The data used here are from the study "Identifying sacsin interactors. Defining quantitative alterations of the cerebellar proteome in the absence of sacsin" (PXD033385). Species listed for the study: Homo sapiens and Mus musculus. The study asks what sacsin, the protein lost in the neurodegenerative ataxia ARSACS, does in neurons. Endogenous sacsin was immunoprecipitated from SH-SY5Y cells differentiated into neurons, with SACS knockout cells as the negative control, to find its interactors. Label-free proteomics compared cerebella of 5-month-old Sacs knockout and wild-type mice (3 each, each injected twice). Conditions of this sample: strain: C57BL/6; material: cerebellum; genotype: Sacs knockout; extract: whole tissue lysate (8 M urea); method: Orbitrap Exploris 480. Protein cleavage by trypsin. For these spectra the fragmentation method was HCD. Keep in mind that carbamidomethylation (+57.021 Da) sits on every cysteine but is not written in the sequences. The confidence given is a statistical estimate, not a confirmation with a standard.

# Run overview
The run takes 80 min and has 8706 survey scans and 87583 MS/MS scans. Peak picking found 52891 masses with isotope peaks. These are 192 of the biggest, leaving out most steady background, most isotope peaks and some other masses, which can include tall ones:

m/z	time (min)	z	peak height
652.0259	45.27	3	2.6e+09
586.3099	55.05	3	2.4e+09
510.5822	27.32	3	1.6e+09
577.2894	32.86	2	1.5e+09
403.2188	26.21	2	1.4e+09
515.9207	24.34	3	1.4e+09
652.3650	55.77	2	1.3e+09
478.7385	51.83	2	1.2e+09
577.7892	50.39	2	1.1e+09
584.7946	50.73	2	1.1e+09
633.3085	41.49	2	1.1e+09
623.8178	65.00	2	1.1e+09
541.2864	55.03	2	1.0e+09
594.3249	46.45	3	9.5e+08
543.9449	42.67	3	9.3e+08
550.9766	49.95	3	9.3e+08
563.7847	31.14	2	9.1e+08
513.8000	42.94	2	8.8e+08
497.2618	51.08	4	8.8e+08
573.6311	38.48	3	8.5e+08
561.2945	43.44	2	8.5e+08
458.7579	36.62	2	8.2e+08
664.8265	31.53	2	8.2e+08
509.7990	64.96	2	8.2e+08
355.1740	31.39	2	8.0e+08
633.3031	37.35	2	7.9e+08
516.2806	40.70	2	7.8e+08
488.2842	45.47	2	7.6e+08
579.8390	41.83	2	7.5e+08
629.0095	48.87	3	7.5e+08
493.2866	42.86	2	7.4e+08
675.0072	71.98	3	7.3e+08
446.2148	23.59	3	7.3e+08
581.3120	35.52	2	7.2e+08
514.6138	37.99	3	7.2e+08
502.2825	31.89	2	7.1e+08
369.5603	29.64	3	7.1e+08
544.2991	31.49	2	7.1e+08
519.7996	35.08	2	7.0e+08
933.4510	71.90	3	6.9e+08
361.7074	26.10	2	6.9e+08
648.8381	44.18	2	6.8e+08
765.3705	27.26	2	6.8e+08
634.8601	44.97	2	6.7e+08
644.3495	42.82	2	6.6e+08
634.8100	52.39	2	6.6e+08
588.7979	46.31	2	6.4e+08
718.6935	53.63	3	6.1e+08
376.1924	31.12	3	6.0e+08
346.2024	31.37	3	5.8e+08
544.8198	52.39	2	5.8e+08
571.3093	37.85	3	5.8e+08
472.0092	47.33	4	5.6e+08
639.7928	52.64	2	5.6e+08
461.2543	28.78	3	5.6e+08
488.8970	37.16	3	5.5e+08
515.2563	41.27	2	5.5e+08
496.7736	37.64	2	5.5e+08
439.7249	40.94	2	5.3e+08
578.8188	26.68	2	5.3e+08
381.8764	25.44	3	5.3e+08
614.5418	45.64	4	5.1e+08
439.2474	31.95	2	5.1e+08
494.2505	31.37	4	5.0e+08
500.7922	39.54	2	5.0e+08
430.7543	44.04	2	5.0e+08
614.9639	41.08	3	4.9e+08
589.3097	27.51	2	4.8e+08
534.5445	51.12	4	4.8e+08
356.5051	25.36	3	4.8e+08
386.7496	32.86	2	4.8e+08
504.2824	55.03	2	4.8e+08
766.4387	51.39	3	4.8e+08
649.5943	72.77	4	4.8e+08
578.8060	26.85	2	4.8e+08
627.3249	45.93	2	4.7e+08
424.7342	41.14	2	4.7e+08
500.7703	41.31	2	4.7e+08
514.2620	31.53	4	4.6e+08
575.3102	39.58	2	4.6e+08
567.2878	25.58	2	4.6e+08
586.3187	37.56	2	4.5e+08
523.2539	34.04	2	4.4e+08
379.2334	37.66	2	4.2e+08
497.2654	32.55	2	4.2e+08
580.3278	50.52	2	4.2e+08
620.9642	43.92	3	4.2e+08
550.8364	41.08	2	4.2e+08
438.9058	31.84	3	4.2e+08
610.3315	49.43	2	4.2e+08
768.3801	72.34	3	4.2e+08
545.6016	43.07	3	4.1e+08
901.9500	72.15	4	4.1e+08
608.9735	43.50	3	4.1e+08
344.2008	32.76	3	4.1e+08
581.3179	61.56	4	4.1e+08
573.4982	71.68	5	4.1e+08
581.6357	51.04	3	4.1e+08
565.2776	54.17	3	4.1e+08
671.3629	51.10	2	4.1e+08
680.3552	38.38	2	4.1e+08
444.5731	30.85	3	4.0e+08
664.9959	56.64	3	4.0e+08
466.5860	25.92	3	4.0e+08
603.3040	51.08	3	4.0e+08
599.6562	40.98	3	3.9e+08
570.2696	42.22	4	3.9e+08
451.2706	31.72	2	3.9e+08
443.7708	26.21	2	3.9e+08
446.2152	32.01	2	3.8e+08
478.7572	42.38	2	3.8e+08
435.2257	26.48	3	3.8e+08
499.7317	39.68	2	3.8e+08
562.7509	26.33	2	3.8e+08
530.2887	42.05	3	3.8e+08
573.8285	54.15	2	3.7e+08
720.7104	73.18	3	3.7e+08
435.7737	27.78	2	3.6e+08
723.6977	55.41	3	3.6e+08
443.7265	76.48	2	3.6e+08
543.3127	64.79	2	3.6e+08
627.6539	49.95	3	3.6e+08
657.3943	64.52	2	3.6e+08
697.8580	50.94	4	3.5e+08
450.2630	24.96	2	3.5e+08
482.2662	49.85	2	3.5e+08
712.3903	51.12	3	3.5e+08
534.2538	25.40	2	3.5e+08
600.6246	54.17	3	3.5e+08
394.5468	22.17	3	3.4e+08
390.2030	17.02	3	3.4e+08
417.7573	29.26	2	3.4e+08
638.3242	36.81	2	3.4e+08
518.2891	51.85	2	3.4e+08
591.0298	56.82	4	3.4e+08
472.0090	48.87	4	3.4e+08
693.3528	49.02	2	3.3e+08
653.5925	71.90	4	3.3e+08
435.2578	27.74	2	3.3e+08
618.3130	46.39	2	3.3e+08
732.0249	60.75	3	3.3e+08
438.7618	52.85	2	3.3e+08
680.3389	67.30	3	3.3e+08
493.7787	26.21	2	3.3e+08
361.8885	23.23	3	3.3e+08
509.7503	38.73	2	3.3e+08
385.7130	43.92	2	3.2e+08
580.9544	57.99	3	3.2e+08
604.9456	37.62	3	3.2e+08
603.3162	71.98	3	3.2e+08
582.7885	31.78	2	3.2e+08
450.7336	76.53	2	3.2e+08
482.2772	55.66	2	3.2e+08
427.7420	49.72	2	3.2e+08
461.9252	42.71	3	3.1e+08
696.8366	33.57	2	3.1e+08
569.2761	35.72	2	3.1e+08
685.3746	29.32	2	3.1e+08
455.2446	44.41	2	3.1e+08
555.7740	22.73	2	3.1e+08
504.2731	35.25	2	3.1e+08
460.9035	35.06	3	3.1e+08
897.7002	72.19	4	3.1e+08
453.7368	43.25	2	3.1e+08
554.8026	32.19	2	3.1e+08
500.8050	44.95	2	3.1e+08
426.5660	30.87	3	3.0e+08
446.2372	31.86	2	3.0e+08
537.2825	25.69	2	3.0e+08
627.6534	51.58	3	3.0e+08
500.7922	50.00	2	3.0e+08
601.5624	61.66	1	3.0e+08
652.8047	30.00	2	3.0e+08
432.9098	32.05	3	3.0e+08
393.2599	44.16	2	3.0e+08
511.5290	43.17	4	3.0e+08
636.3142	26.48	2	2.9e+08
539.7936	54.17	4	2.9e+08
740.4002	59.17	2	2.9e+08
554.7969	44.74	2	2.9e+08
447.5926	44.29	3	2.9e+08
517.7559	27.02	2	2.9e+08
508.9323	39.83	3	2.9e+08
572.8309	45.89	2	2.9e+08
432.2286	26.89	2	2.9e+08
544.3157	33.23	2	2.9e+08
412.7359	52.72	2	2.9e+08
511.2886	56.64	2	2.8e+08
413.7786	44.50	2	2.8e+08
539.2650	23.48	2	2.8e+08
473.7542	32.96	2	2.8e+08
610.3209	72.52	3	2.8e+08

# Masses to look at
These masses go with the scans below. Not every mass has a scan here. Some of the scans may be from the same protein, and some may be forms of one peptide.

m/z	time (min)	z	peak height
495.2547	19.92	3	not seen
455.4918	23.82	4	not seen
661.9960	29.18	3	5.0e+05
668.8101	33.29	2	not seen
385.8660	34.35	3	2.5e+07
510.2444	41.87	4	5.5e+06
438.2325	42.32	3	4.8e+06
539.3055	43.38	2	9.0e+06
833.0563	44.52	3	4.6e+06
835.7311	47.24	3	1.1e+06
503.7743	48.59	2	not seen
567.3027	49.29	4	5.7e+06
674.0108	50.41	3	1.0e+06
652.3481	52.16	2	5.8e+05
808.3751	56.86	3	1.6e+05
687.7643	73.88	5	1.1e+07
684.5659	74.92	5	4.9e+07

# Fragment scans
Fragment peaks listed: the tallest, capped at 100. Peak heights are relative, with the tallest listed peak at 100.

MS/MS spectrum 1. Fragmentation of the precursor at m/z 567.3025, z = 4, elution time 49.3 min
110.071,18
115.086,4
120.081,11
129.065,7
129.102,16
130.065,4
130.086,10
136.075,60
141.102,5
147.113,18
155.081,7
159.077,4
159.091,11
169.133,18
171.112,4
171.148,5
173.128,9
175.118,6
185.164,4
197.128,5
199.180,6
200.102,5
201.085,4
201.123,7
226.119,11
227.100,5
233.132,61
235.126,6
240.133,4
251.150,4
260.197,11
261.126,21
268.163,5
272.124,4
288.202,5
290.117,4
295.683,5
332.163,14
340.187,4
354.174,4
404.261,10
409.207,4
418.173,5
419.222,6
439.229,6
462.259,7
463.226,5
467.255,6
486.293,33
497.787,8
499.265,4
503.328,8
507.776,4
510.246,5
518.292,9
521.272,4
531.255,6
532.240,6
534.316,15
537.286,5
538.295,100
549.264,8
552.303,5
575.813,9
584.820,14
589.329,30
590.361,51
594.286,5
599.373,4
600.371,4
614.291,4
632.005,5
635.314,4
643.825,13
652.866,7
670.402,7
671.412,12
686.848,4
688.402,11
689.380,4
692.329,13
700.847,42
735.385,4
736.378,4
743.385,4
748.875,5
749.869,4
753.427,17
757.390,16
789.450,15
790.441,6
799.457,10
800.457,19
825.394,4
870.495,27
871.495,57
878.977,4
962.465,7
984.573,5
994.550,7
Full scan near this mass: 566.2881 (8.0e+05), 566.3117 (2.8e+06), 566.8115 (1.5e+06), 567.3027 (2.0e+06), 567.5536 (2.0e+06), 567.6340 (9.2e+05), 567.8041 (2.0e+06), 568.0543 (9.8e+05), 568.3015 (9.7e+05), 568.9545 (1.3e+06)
Possible sequences:
1. WSVHIAMHPQVNIYSVTRK (confidence 99%)
From: Fascin (Fscn1, Q61553)
Peak annotations: 110.071 [H immonium]; 129.102 [y1-H2O]; 130.086 [y1-NH3]; 136.075 [Y immonium]; 147.113 [y1]; 159.091 [W immonium]; 295.683 [y5++]; 404.261 [y3]; 439.229 [internal PQVN]; 503.328 [y4]; 510.246 [b4]; 590.361 [y5]; 594.286 [b10++]; 632.005 [y16+++]; 635.314 [b11-NH3++]; 643.825 [b11++]; 652.866 [y11++]; 692.329 [b12-NH3++]; 700.847 [b12++]; 748.875 [b13-NH3++]; 753.427 [y6]; 757.390 [b13++]; 878.977 [y15++]; 962.465 [b8]
Probable second peptide in the scan: M[Oxidation]IAEAIPELK, 2+, precursor 565.81. Ions: 260.197 [y2]; 261.126 [b2]; 332.163 [b3]; 486.293 [y4]; 532.240 [b5]; 599.373 [y5]; 799.457 [y7]; 870.495 [y8]

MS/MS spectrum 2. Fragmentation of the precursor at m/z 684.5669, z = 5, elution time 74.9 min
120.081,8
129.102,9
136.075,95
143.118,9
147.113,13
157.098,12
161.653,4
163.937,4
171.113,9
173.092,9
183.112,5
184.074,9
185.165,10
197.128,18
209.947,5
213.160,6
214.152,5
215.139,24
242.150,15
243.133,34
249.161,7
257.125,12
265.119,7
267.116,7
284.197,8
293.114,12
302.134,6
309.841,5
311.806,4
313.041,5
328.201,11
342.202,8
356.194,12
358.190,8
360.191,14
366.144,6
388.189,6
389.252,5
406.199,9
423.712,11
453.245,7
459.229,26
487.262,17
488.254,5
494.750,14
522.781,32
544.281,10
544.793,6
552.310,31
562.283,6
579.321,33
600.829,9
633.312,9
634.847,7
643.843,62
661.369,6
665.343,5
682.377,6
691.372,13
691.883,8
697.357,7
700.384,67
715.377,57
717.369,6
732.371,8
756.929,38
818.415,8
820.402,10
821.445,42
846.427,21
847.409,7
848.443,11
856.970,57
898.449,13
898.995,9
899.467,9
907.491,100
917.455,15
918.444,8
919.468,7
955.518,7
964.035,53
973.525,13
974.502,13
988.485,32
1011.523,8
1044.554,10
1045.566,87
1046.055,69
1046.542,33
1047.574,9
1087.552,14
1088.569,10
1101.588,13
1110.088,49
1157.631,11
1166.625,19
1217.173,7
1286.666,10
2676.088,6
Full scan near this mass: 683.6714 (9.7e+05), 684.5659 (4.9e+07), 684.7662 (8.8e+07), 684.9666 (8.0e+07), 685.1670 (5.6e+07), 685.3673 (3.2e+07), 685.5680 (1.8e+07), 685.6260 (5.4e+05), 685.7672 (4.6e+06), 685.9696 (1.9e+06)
Possible sequences:
1. VGAGAPVYMAAVLEYLTAEILELAGNAARDNKK (confidence 99%)
From: Histone H2A type 2-A (Hist2h2aa1, Q6GSS7) (or a close relative)
Peak annotations: 129.102 [a2]; 136.075 [Y immonium]; 143.118 [internal AV-CO]; 147.113 [y1]; 157.098 [b2]; 171.113 [internal AV]; 173.092 [internal TA]; 185.165 [internal VL-CO]; 197.128 [internal PV]; 213.160 [internal VL]; 215.139 [internal LT]; 242.150 [internal AAV]; 243.133 [internal LE]; 257.125 [internal NAA]; 265.119 [internal EY-CO]; 284.197 [internal AVL]; 293.114 [internal EY]; 302.134 [internal TAE]; 342.202 [internal VLE]; 356.194 [b5]; 360.191 [internal PVY]; 388.189 [internal LEY-H2O]; 389.252 [y3]; 406.199 [internal LEY]; 453.245 [b6]; 487.262 [y9++]; 522.781 [y10++]; 552.310 [b7]; 579.321 [y11++]; 634.847 [y12-H2O++]; 643.843 [y12++]; 691.372 [y13-H2O++]; 691.883 [y13-NH3++]; 697.357 [b8-H2O]; 700.384 [y13++]; 715.377 [b8]; 756.929 [y14++]; 821.445 [y15++]; 846.427 [b9]; 848.443 [y16-NH3++]; 856.970 [y16++]; 899.467 [y8-NH3]; 907.491 [y17++]; 917.455 [b10]; 955.518 [y9-H2O]; 964.035 [y18++]; 973.525 [y9]; 988.485 [b11]; 1044.554 [y10]; 1045.566 [y19++]; 1087.552 [b12]; 1101.588 [y20-NH3++]; 1110.088 [y20++]; 1157.631 [y11]; 1166.625 [y21++]; 1286.666 [y12]

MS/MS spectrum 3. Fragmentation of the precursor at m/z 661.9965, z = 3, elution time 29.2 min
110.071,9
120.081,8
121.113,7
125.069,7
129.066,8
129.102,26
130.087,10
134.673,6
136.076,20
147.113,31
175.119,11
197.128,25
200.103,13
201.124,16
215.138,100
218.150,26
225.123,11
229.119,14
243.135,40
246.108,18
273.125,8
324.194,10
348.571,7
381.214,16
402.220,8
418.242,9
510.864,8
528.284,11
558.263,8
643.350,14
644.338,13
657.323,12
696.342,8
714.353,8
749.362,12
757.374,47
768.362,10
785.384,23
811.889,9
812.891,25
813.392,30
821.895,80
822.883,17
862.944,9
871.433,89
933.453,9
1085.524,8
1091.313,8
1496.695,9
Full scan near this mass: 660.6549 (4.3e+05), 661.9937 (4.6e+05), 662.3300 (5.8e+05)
Possible sequences:
1. EIVESGRGAATQQEFYAK (confidence 99%)
From: Huntingtin-interacting protein 1-related protein (Hip1r, Q9JKY5)
Peak annotations: 120.081 [F immonium]; 129.066 [internal GA]; 129.102 [y1-H2O]; 130.087 [y1-NH3]; 136.076 [Y immonium]; 147.113 [y1]; 200.103 [internal GAA]; 201.124 [y2-NH3]; 215.138 [a2]; 218.150 [y2]; 225.123 [b2-H2O]; 229.119 [internal VE]; 243.135 [b2]; 324.194 [b3-H2O]; 381.214 [y3]; 528.284 [y4]; 657.323 [y5]; 757.374 [y14++]; 768.362 [y6-NH3]; 785.384 [y6]; 812.891 [y15-H2O++]; 813.392 [y15-NH3++]; 821.895 [y15++]; 871.433 [y16++]; 1085.524 [y9]

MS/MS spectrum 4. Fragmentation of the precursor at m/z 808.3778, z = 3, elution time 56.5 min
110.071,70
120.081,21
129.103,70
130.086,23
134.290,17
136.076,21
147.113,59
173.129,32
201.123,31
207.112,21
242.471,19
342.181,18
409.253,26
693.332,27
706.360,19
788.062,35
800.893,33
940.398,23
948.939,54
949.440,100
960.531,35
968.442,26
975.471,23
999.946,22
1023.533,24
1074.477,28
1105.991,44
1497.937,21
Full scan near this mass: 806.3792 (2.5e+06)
Possible sequences: no peptide assigned

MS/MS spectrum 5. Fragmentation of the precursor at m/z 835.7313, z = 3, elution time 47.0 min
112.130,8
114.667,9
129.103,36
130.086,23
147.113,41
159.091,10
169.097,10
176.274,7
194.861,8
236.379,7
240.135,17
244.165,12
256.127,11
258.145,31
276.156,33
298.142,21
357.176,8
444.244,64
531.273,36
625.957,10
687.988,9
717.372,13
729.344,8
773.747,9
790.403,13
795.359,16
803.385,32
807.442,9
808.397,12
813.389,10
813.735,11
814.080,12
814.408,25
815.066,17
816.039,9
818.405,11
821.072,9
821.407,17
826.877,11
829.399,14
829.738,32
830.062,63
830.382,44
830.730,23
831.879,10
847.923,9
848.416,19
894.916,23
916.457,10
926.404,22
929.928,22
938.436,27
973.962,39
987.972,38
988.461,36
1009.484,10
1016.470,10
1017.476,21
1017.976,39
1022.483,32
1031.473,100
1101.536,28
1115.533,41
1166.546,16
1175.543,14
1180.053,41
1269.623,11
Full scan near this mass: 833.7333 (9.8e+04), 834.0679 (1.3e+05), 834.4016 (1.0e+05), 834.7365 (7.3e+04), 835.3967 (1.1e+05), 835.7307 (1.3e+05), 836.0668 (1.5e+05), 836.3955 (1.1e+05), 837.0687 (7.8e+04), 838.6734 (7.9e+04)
Possible sequences:
1. RYFGGTEDRLSCFAQSVSPAEK (confidence 90%)
From: Fascin (Fscn1, Q61553)
Peak annotations: 129.103 [y1-H2O]; 130.086 [y1-NH3]; 147.113 [y1]; 169.097 [internal PA]; 258.145 [y2-H2O]; 276.156 [y2]; 298.142 [internal PAE]; 444.244 [y4]; 531.273 [y5]; 717.372 [y7]; 729.344 [y20+++]; 790.403 [y14++]; 795.359 [b13++]; 829.738 [p-H2O+++]; 830.062 [p-NH3+++]; 847.923 [y15++]; 894.916 [b15++]; 916.457 [y9]; 926.404 [b8]; 929.928 [b16-NH3++]; 938.436 [b16++]; 987.972 [b17++]; 1022.483 [b18-H2O++]; 1031.473 [b18++]; 1115.533 [b20++]; 1166.546 [y21-NH3++]; 1180.053 [b21++]

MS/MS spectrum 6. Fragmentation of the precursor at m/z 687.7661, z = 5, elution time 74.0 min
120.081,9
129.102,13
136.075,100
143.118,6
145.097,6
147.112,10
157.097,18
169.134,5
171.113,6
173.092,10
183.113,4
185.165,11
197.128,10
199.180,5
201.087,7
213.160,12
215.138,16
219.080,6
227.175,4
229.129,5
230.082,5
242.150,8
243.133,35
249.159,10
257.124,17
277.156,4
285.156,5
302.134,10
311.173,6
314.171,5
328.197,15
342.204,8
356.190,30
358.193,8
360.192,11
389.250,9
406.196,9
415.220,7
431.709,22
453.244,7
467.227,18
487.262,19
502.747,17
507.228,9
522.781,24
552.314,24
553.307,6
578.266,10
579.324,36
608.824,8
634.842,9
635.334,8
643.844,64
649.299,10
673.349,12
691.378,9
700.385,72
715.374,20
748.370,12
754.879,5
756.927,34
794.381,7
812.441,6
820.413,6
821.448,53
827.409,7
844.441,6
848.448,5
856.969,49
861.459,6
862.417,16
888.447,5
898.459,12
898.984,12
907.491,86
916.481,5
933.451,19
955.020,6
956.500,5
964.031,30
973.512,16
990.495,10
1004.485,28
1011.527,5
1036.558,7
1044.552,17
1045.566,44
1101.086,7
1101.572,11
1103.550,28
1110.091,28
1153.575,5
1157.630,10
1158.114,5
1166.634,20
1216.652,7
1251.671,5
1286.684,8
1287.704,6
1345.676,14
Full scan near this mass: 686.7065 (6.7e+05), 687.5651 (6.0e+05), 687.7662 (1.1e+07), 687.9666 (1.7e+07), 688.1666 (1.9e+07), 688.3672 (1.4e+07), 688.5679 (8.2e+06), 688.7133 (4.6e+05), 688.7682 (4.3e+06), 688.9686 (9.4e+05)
Compared with scan 2, the neutral mass is about 16.00 Da heavier. Recurring here: that scan's y14++, y15++, y16++, y17++, y18++, y19++, y20++ and y21++. Shifted by that mass: scan 2's b9 to 862.417, b10 to 933.451, b11 to 1004.485, b12 to 1103.550.
Possible sequences:
1. VGAGAPVYM[Oxidation]AAVLEYLTAEILELAGNAARDNKK (confidence 99%)
From: Histone H2A type 2-A (Hist2h2aa1, Q6GSS7) (or a close relative)
Peak annotations: 129.102 [a2]; 136.075 [Y immonium]; 143.118 [internal AV-CO]; 145.097 [internal TA-CO]; 147.112 [y1]; 157.097 [b2]; 169.134 [internal PV-CO]; 171.113 [internal AV]; 173.092 [internal TA]; 185.165 [internal VL-CO]; 197.128 [internal PV]; 199.180 [internal IL-CO]; 201.087 [internal AE]; 213.160 [internal VL]; 215.138 [internal LT]; 219.080 [internal M[Oxidation]A]; 227.175 [internal IL]; 242.150 [internal AAV]; 243.133 [internal LE]; 249.159 [internal YL-CO]; 257.124 [internal NAA]; 277.156 [internal YL]; 285.156 [b4]; 302.134 [internal TAE]; 314.171 [internal AEI]; 328.197 [a5]; 342.204 [internal VLE]; 356.190 [b5]; 360.192 [internal PVY]; 389.250 [y3]; 406.196 [internal LEY]; 415.220 [internal LTAE]; 453.244 [b6]; 487.262 [y9++]; 507.228 [internal PVYM[Oxidation]]; 522.781 [y10++]; 552.314 [b7]; 578.266 [internal PVYM[Oxidation]A]; 579.324 [y11++]; 634.842 [y12-H2O++]; 635.334 [y12-NH3++]; 643.844 [y12++]; 649.299 [internal PVYM[Oxidation]AA]; 691.378 [y13-H2O++]; 700.385 [y13++]; 715.374 [b8]; 756.927 [y14++]; 812.441 [y15-H2O++]; 821.448 [y15++]; 848.448 [y16-NH3++]; 856.969 [y16++]; 862.417 [b9]; 898.984 [y17-NH3++]; 907.491 [y17++]; 916.481 [y8]; 933.451 [b10]; 955.020 [y18-H2O++]; 956.500 [y9-NH3]; 964.031 [y18++]; 973.512 [y9]; 1004.485 [b11]; 1036.558 [y19-H2O++]; 1044.552 [y10]; 1045.566 [y19++]; 1101.086 [y20-H2O++]; 1101.572 [y20-NH3++]; 1103.550 [b12]; 1110.091 [y20++]; 1157.630 [y11]; 1158.114 [y21-NH3++]; 1166.634 [y21++]; 1216.652 [b13]; 1251.671 [y23++]; 1286.684 [y12]; 1345.676 [b14]

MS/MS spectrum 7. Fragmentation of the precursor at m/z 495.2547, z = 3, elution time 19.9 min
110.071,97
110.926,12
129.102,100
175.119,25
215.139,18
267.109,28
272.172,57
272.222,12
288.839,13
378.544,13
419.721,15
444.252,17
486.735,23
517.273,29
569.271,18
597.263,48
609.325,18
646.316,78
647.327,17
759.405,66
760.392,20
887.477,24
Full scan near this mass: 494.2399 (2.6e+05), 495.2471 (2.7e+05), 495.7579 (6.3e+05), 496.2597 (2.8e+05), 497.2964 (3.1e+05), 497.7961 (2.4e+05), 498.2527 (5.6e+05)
Possible sequences:
1. HESSGVKLEVNER (confidence 99%)
From: Huntingtin-interacting protein 1-related protein (Hip1r, Q9JKY5)
Peak annotations: 110.071 [H immonium]; 175.119 [y1]; 267.109 [b2]; 419.721 [b8++]; 444.252 [y7++]; 517.273 [y4]; 569.271 [a6]; 597.263 [b6]; 609.325 [y11++]; 646.316 [y5]; 759.405 [y6]

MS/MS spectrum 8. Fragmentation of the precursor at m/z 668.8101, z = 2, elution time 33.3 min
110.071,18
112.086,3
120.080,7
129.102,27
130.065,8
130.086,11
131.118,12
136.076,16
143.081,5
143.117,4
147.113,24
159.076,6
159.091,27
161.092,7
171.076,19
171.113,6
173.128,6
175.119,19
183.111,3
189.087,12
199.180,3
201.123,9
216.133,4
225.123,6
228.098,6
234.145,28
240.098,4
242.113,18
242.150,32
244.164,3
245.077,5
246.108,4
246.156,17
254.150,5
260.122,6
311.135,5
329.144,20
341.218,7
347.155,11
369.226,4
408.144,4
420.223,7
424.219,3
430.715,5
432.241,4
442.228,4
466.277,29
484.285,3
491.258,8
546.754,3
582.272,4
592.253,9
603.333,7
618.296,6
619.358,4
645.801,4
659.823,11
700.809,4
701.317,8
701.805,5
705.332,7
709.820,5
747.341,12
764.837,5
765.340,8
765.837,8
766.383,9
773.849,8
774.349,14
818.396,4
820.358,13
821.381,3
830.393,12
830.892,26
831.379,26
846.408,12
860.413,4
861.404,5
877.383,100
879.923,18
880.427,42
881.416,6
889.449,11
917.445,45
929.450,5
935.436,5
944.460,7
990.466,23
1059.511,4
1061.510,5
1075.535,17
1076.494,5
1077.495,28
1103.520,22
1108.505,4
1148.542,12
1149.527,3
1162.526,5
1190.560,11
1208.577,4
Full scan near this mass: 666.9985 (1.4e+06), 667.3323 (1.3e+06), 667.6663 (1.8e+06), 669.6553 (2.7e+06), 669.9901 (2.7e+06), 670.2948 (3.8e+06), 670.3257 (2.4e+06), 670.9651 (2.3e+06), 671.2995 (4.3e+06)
Possible sequences:
1. QMSDSAKELGDR (confidence 40%)
From: Breast cancer type 1 susceptibility protein homolog (Brca1, P48754), if the peptide is right
Peak annotations: 175.119 [y1]; 659.823 [p-H2O++]; 877.383 [b8]; 990.466 [b9]; 1059.511 [y10-H2O]; 1162.526 [b11]; 1190.560 [y11-H2O]; 1208.577 [y11]

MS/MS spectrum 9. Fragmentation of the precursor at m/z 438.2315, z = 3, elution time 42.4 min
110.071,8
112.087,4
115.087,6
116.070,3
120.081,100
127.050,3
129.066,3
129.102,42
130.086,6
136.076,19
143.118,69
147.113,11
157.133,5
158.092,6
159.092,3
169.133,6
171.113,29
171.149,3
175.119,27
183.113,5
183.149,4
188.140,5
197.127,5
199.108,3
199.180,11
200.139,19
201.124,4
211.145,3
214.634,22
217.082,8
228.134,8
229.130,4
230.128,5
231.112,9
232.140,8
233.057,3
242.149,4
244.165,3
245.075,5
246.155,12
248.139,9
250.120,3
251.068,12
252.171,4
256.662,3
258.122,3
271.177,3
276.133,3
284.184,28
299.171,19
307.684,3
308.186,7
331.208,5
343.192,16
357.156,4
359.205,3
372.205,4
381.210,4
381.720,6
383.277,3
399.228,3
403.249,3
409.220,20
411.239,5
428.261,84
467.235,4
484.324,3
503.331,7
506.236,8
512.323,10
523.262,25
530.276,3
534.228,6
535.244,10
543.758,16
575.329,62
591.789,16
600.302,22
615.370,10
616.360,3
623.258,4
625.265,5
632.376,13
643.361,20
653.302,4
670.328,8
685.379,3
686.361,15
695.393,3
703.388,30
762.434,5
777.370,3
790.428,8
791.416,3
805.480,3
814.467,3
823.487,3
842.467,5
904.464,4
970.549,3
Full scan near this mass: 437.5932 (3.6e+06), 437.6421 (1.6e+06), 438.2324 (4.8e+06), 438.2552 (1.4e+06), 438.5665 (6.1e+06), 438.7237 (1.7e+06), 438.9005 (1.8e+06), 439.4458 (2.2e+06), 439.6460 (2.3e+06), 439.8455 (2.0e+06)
Possible sequences:
1. LIREMFNYAR (confidence 99%)
From: 26S proteasome regulatory subunit 10B (Psmc6, P62334)
Peak annotations: 112.087 [R-NH3 immonium]; 120.081 [F immonium]; 136.076 [Y immonium]; 158.092 [y1-NH3]; 175.119 [y1]; 199.180 [a2]; 229.130 [y2-NH3]; 246.155 [y2]; 256.662 [b4++]; 383.277 [b3]; 409.220 [y3]; 484.324 [a4]; 506.236 [y4-NH3]; 512.323 [b4]; 523.262 [y4]; 530.276 [internal IREM]; 535.244 [y8-NH3++]; 543.758 [y8++]; 591.789 [y9-NH3++]; 600.302 [y9++]; 643.361 [b5]; 653.302 [y5-NH3]; 670.328 [y5]; 762.434 [a6]; 790.428 [b6]; 904.464 [b7]

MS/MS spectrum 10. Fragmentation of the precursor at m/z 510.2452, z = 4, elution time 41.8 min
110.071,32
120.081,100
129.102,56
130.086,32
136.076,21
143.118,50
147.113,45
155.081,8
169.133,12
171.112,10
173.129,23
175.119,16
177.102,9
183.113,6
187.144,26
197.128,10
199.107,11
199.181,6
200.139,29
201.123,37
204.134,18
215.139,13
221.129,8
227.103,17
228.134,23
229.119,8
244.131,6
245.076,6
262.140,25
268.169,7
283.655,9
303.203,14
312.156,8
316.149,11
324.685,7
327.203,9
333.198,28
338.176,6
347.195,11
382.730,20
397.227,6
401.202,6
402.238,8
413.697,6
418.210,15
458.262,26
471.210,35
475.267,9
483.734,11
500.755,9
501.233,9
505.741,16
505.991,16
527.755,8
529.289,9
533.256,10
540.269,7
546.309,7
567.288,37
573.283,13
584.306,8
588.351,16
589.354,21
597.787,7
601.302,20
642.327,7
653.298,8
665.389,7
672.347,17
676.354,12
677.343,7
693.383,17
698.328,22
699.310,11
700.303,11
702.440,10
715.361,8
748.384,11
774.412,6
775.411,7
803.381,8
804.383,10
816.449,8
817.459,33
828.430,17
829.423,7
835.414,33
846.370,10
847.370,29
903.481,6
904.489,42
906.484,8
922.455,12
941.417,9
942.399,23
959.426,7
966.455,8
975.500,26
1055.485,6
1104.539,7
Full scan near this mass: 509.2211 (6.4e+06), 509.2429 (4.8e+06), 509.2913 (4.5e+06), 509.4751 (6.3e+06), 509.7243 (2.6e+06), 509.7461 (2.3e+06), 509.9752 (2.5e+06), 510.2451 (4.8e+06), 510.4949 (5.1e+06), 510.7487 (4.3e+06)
Possible sequences:
1. QLRADMEDLMSSKDDVGK (confidence 99%)
From: Myosin-10 (Myh10, Q61879)
Peak annotations: 129.102 [y1-H2O]; 130.086 [y1-NH3]; 147.113 [y1]; 204.134 [y2]; 283.655 [b5-H2O++]; 303.203 [y3]; 401.202 [y4-NH3]; 413.697 [b7-H2O++]; 418.210 [y8++]; 471.210 [b8-H2O++]; 483.734 [y9++]; 505.741 [p-H2O++++]; 505.991 [p-NH3++++]; 527.755 [b9-H2O++]; 533.256 [y5]; 540.269 [y10++]; 567.288 [b5-NH3]; 597.787 [y11++]; 653.298 [y12-H2O++]; 698.328 [b6-NH3]; 715.361 [b6]; 748.384 [y7]; 835.414 [y8]; 941.417 [b8-H2O]; 942.399 [b8-NH3]; 959.426 [b8]; 966.455 [y9]; 1055.485 [b9-NH3]

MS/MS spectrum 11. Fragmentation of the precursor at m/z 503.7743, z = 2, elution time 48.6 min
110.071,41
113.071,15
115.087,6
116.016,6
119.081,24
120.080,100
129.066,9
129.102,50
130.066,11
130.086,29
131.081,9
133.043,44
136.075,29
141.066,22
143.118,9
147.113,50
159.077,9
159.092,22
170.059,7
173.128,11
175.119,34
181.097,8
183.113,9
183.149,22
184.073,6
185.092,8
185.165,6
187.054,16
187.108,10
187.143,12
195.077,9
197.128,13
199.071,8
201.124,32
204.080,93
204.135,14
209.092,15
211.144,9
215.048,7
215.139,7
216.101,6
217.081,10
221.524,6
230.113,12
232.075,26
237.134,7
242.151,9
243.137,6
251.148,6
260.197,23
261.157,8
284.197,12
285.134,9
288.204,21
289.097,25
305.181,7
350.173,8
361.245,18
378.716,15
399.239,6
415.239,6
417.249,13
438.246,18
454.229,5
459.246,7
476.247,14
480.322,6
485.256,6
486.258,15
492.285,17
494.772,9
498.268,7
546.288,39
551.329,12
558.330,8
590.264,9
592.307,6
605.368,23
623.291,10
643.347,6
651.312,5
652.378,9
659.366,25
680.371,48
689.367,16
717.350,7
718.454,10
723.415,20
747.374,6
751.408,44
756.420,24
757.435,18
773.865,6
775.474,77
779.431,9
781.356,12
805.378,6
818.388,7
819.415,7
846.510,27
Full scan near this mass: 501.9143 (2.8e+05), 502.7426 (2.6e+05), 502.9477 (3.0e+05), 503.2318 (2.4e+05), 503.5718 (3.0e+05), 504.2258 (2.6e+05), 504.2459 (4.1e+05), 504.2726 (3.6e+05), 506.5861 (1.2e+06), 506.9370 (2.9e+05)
Possible sequences:
1. CAGLLMTLK (confidence 99%)
From: Argininosuccinate lyase (Asl, Q91YI0)
Peak annotations: 129.102 [y1-H2O]; 130.086 [y1-NH3]; 133.043 [a1]; 147.113 [y1]; 204.080 [a2]; 232.075 [b2]; 242.151 [internal AGL]; 260.197 [y2]; 284.197 [internal GLL]; 289.097 [b3]; 361.245 [y3]; 415.239 [internal GLLM]; 492.285 [y4]; 494.772 [p-H2O++]; 605.368 [y5]; 718.454 [y6]; 775.474 [y7]; 846.510 [y8]

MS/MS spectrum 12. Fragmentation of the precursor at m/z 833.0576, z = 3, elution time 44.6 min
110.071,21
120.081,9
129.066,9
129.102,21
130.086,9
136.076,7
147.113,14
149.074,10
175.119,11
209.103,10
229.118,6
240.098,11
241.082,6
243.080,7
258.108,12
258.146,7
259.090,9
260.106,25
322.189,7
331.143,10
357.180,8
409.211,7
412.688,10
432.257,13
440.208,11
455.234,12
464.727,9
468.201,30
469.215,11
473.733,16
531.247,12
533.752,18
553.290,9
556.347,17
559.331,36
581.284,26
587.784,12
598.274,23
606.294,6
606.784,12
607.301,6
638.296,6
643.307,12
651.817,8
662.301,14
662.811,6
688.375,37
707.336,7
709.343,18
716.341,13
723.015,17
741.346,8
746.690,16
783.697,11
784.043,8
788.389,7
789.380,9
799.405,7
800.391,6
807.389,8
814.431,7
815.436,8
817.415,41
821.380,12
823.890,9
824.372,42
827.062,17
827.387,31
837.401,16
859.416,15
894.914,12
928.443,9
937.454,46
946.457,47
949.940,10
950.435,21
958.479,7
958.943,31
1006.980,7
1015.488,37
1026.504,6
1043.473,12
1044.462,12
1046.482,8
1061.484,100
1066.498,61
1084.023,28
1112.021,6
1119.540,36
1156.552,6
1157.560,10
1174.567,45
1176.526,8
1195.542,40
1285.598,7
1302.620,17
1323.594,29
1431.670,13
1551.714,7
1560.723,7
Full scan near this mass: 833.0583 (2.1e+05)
Possible sequences:
1. MQAHIQDLEEQLDEEEGARQK (confidence 99%)
From: Myosin-10 (Myh10, Q61879)
Peak annotations: 110.071 [H immonium]; 129.066 [internal GA]; 129.102 [y1-H2O]; 130.086 [y1-NH3]; 147.113 [y1]; 209.103 [internal AH]; 229.118 [internal DL]; 240.098 [internal EQ-H2O]; 243.080 [b2-NH3]; 258.108 [internal EQ]; 258.146 [y2-NH3]; 260.106 [b2]; 322.189 [internal AHI]; 331.143 [b3]; 357.180 [internal IQD]; 409.211 [y7++]; 412.688 [b7++]; 440.208 [a4]; 464.727 [y8-H2O++]; 468.201 [b4]; 473.733 [y8++]; 531.247 [y9++]; 533.752 [b9++]; 553.290 [a5]; 559.331 [y5]; 581.284 [b5]; 587.784 [y10++]; 598.274 [b10++]; 643.307 [y11-NH3++]; 651.817 [y11++]; 662.301 [b11++]; 688.375 [y6]; 707.336 [y12-H2O++]; 709.343 [b6]; 716.341 [y12++]; 723.015 [y18+++]; 746.690 [y19+++]; 789.380 [y20+++]; 799.405 [y7-H2O]; 800.391 [y7-NH3]; 817.415 [y7]; 824.372 [b7]; 827.062 [p-H2O+++]; 827.387 [p-NH3+++]; 837.401 [y14++]; 894.914 [y15++]; 928.443 [y8-H2O]; 937.454 [b8]; 946.457 [y8]; 949.940 [y16-H2O++]; 950.435 [y16-NH3++]; 958.943 [y16++]; 1006.980 [y17-NH3++]; 1015.488 [y17++]; 1043.473 [y9-H2O]; 1044.462 [y9-NH3]; 1061.484 [y9]; 1066.498 [b9]; 1084.023 [y18++]; 1119.540 [y19++]; 1156.552 [y10-H2O]; 1174.567 [y10]; 1195.542 [b10]; 1285.598 [y11-NH3]; 1302.620 [y11]; 1323.594 [b11]; 1431.670 [y12]; 1551.714 [b13]; 1560.723 [y13]

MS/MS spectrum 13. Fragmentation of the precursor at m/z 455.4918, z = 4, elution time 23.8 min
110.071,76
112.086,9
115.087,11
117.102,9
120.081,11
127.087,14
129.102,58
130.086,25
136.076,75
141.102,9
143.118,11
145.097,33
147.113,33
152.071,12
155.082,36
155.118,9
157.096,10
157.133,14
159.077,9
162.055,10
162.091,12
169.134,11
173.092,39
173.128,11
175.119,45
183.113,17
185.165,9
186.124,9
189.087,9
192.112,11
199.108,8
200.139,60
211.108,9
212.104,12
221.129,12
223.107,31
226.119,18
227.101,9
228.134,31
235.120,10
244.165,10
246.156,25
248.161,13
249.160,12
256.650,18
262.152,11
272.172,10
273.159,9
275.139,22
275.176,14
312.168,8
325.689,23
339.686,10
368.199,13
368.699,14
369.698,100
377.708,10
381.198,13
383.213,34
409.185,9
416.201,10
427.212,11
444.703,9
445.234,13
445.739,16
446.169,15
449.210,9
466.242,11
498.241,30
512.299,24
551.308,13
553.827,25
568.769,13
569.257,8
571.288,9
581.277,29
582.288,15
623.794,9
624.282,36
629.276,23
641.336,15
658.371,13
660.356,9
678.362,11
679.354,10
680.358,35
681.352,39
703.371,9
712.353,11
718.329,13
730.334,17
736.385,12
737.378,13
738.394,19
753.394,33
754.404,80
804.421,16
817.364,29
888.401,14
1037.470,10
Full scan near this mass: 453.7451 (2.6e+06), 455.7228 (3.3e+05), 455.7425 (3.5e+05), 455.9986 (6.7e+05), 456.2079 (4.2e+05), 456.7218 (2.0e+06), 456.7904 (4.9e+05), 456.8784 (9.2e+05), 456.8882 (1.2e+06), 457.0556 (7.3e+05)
Possible sequences:
1. VLRDGHPNVLHDYQR (confidence 90%)
From: Huntingtin-interacting protein 1-related protein (Hip1r, Q9JKY5)
Peak annotations: 110.071 [H immonium]; 112.086 [R-NH3 immonium]; 136.076 [Y immonium]; 175.119 [y1]; 185.165 [a2]; 262.152 [b5-H2O++]; 339.686 [b6++]; 381.198 [y9+++]; 416.201 [y6++]; 445.234 [b8++]; 449.210 [y3-NH3]; 466.242 [y3]; 551.308 [b10++]; 571.288 [y9++]; 581.277 [y4]; 660.356 [b6-H2O]; 678.362 [b6]; 718.329 [y5]

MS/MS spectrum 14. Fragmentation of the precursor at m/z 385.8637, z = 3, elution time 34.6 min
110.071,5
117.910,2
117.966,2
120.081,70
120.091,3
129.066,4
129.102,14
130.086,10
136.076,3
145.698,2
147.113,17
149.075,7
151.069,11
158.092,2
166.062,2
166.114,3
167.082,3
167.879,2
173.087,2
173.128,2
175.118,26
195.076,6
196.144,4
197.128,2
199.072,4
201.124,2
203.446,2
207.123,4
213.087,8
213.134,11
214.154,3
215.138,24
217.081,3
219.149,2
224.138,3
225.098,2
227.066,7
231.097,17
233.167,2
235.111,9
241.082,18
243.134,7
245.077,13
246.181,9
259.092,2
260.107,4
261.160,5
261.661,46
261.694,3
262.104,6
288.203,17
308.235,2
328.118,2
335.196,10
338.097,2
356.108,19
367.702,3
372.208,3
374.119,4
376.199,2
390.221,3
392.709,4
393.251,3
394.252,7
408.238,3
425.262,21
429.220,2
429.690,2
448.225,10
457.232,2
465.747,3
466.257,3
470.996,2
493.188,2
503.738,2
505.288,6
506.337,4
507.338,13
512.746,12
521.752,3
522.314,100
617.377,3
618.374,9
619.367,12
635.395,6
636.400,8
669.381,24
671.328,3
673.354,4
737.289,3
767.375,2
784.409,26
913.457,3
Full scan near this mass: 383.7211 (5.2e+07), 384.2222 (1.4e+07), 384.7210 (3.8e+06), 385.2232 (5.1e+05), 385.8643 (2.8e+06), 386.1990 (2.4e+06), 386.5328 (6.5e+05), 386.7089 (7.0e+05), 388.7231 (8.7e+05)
Possible sequences:
1. IEEDFPHIR (confidence 99%)
From: Sister chromatid cohesion protein PDS5 homolog B (Pds5b, Q4VA53)
Peak annotations: 110.071 [H immonium]; 120.081 [F immonium]; 158.092 [y1-NH3]; 175.118 [y1]; 213.134 [y3++]; 215.138 [a2]; 217.081 [internal ED-CO]; 227.066 [internal ED-H2O]; 231.097 [internal EE-CO]; 241.082 [internal EE-H2O]; 243.134 [b2]; 245.077 [internal ED]; 259.092 [internal EE]; 261.661 [y4++]; 288.203 [y2]; 335.196 [y5++]; 356.108 [internal EED-H2O]; 374.119 [internal EED]; 392.709 [y6++]; 408.238 [y3-NH3]; 425.262 [y3]; 448.225 [y7-H2O++]; 457.232 [y7++]; 505.288 [y4-NH3]; 512.746 [y8-H2O++]; 521.752 [y8++]; 522.314 [y4]; 669.381 [y5]; 784.409 [y6]; 913.457 [y7]

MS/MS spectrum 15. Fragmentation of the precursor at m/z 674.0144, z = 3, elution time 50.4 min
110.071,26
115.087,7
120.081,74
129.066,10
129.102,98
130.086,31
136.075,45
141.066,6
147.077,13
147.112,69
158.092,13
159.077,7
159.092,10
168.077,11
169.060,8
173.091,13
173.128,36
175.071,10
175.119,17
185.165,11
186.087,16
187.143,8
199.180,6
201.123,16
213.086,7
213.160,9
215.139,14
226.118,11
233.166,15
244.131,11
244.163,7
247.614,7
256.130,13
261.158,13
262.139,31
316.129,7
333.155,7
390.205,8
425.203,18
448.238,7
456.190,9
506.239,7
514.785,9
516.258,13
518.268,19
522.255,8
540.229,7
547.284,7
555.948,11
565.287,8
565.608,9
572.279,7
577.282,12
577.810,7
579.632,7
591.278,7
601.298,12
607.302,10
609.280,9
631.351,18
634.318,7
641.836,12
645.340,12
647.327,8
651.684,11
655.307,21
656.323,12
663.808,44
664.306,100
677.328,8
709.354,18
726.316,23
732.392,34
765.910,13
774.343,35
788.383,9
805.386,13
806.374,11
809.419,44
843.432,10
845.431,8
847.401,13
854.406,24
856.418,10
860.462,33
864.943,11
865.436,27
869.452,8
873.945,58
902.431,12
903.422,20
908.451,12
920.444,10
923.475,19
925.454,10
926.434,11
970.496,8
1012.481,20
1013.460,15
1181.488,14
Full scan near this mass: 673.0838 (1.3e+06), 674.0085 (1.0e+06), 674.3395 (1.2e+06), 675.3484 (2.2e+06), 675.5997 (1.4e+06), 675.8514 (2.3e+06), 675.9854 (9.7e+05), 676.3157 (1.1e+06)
Possible sequences:
1. SSVESLQNRVTELESVDK (confidence 90%)
From: TNF receptor-associated factor 3 (Traf3, Q60803)
Peak annotations: 129.102 [y1-H2O]; 130.086 [y1-NH3]; 147.077 [a2]; 147.112 [y1]; 175.071 [b2]; 244.131 [y2-H2O]; 256.130 [b3-H2O]; 262.139 [y2]; 448.238 [y4]; 577.282 [y5]; 645.340 [y11++]; 709.354 [y12++]; 765.910 [y13++]; 809.419 [y14++]; 864.943 [y15-H2O++]; 865.436 [y15-NH3++]; 873.945 [y15++]; 902.431 [y8-H2O]; 903.422 [y8-NH3]; 920.444 [y8]; 923.475 [y16++]

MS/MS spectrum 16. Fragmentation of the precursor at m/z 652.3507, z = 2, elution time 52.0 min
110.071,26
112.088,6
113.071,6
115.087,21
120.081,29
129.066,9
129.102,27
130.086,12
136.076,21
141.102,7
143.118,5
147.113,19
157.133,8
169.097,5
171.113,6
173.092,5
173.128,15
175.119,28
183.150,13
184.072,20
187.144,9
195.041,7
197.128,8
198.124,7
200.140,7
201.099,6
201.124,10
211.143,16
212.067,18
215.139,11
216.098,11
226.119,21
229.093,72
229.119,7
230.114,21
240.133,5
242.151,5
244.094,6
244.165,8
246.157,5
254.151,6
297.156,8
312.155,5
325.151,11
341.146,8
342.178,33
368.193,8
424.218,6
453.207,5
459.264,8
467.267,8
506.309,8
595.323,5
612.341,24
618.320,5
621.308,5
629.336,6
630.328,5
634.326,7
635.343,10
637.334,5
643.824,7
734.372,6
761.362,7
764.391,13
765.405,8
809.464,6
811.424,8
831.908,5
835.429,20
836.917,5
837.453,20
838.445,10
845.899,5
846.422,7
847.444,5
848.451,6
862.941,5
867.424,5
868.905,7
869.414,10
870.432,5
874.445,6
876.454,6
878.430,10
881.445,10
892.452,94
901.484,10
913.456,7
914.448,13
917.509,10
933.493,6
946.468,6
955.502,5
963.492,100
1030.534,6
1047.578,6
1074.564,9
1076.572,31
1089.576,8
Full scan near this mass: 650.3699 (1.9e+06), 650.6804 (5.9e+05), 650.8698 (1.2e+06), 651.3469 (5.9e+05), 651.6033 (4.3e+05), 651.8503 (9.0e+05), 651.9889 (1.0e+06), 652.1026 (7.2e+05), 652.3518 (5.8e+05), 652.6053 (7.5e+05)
Possible sequences: unassigned
A peptide near this m/z would explain some peaks: NNLAGAEELFAR, 2+, precursor 652.83. Ions: 175.119 [y1]; 229.093 [b2]; 246.157 [y2]; 342.178 [b3]; 506.309 [y4]; 764.391 [y6]; 835.429 [y7]; 892.452 [y8]; 963.492 [y9]; 1076.572 [y10]

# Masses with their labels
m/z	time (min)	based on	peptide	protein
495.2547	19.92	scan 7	HESSGVKLEVNER	Hip1r
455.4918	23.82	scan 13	VLRDGHPNVLHDYQR	Hip1r
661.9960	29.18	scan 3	EIVESGRGAATQQEFYAK	Hip1r
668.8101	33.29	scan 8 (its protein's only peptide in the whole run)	QMSDSAKELGDR (only a guess)	Brca1, if the peptide is right (rests on one peptide)
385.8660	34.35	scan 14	IEEDFPHIR	Pds5b
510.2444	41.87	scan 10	QLRADMEDLMSSKDDVGK	Myh10
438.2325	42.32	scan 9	LIREMFNYAR	Psmc6
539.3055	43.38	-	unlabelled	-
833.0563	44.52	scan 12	MQAHIQDLEEQLDEEEGARQK	Myh10
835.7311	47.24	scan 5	RYFGGTEDRLSCFAQSVSPAEK	Fscn1
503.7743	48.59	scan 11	CAGLLMTLK	Asl
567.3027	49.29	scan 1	WSVHIAMHPQVNIYSVTRK	Fscn1
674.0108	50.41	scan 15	SSVESLQNRVTELESVDK	Traf3
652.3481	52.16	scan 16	unlabelled	-
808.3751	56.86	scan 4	unlabelled	-
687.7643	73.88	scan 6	VGAGAPVYM[Oxidation]AAVLEYLTAEILELAGNAARDNKK	Hist2h2aa1 (or a close relative)
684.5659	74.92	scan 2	VGAGAPVYMAAVLEYLTAEILELAGNAARDNKK	Hist2h2aa1 (or a close relative)

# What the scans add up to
- Scans 1 and 5: 2 peptides of Fascin (Fscn1, Q61553). These scans cover residues 110-150 of its 493 residues.
- Scans 3, 7 and 13: 3 peptides of Huntingtin-interacting protein 1-related protein (Hip1r, Q9JKY5). These scans cover residues 93-107, 810-822 and 847-864 of its 1068 residues.
- Scans 10 and 12: 2 peptides of Myosin-10 (Myh10, Q61879). These scans cover residues 948-968 and 1508-1525 of its 1976 residues.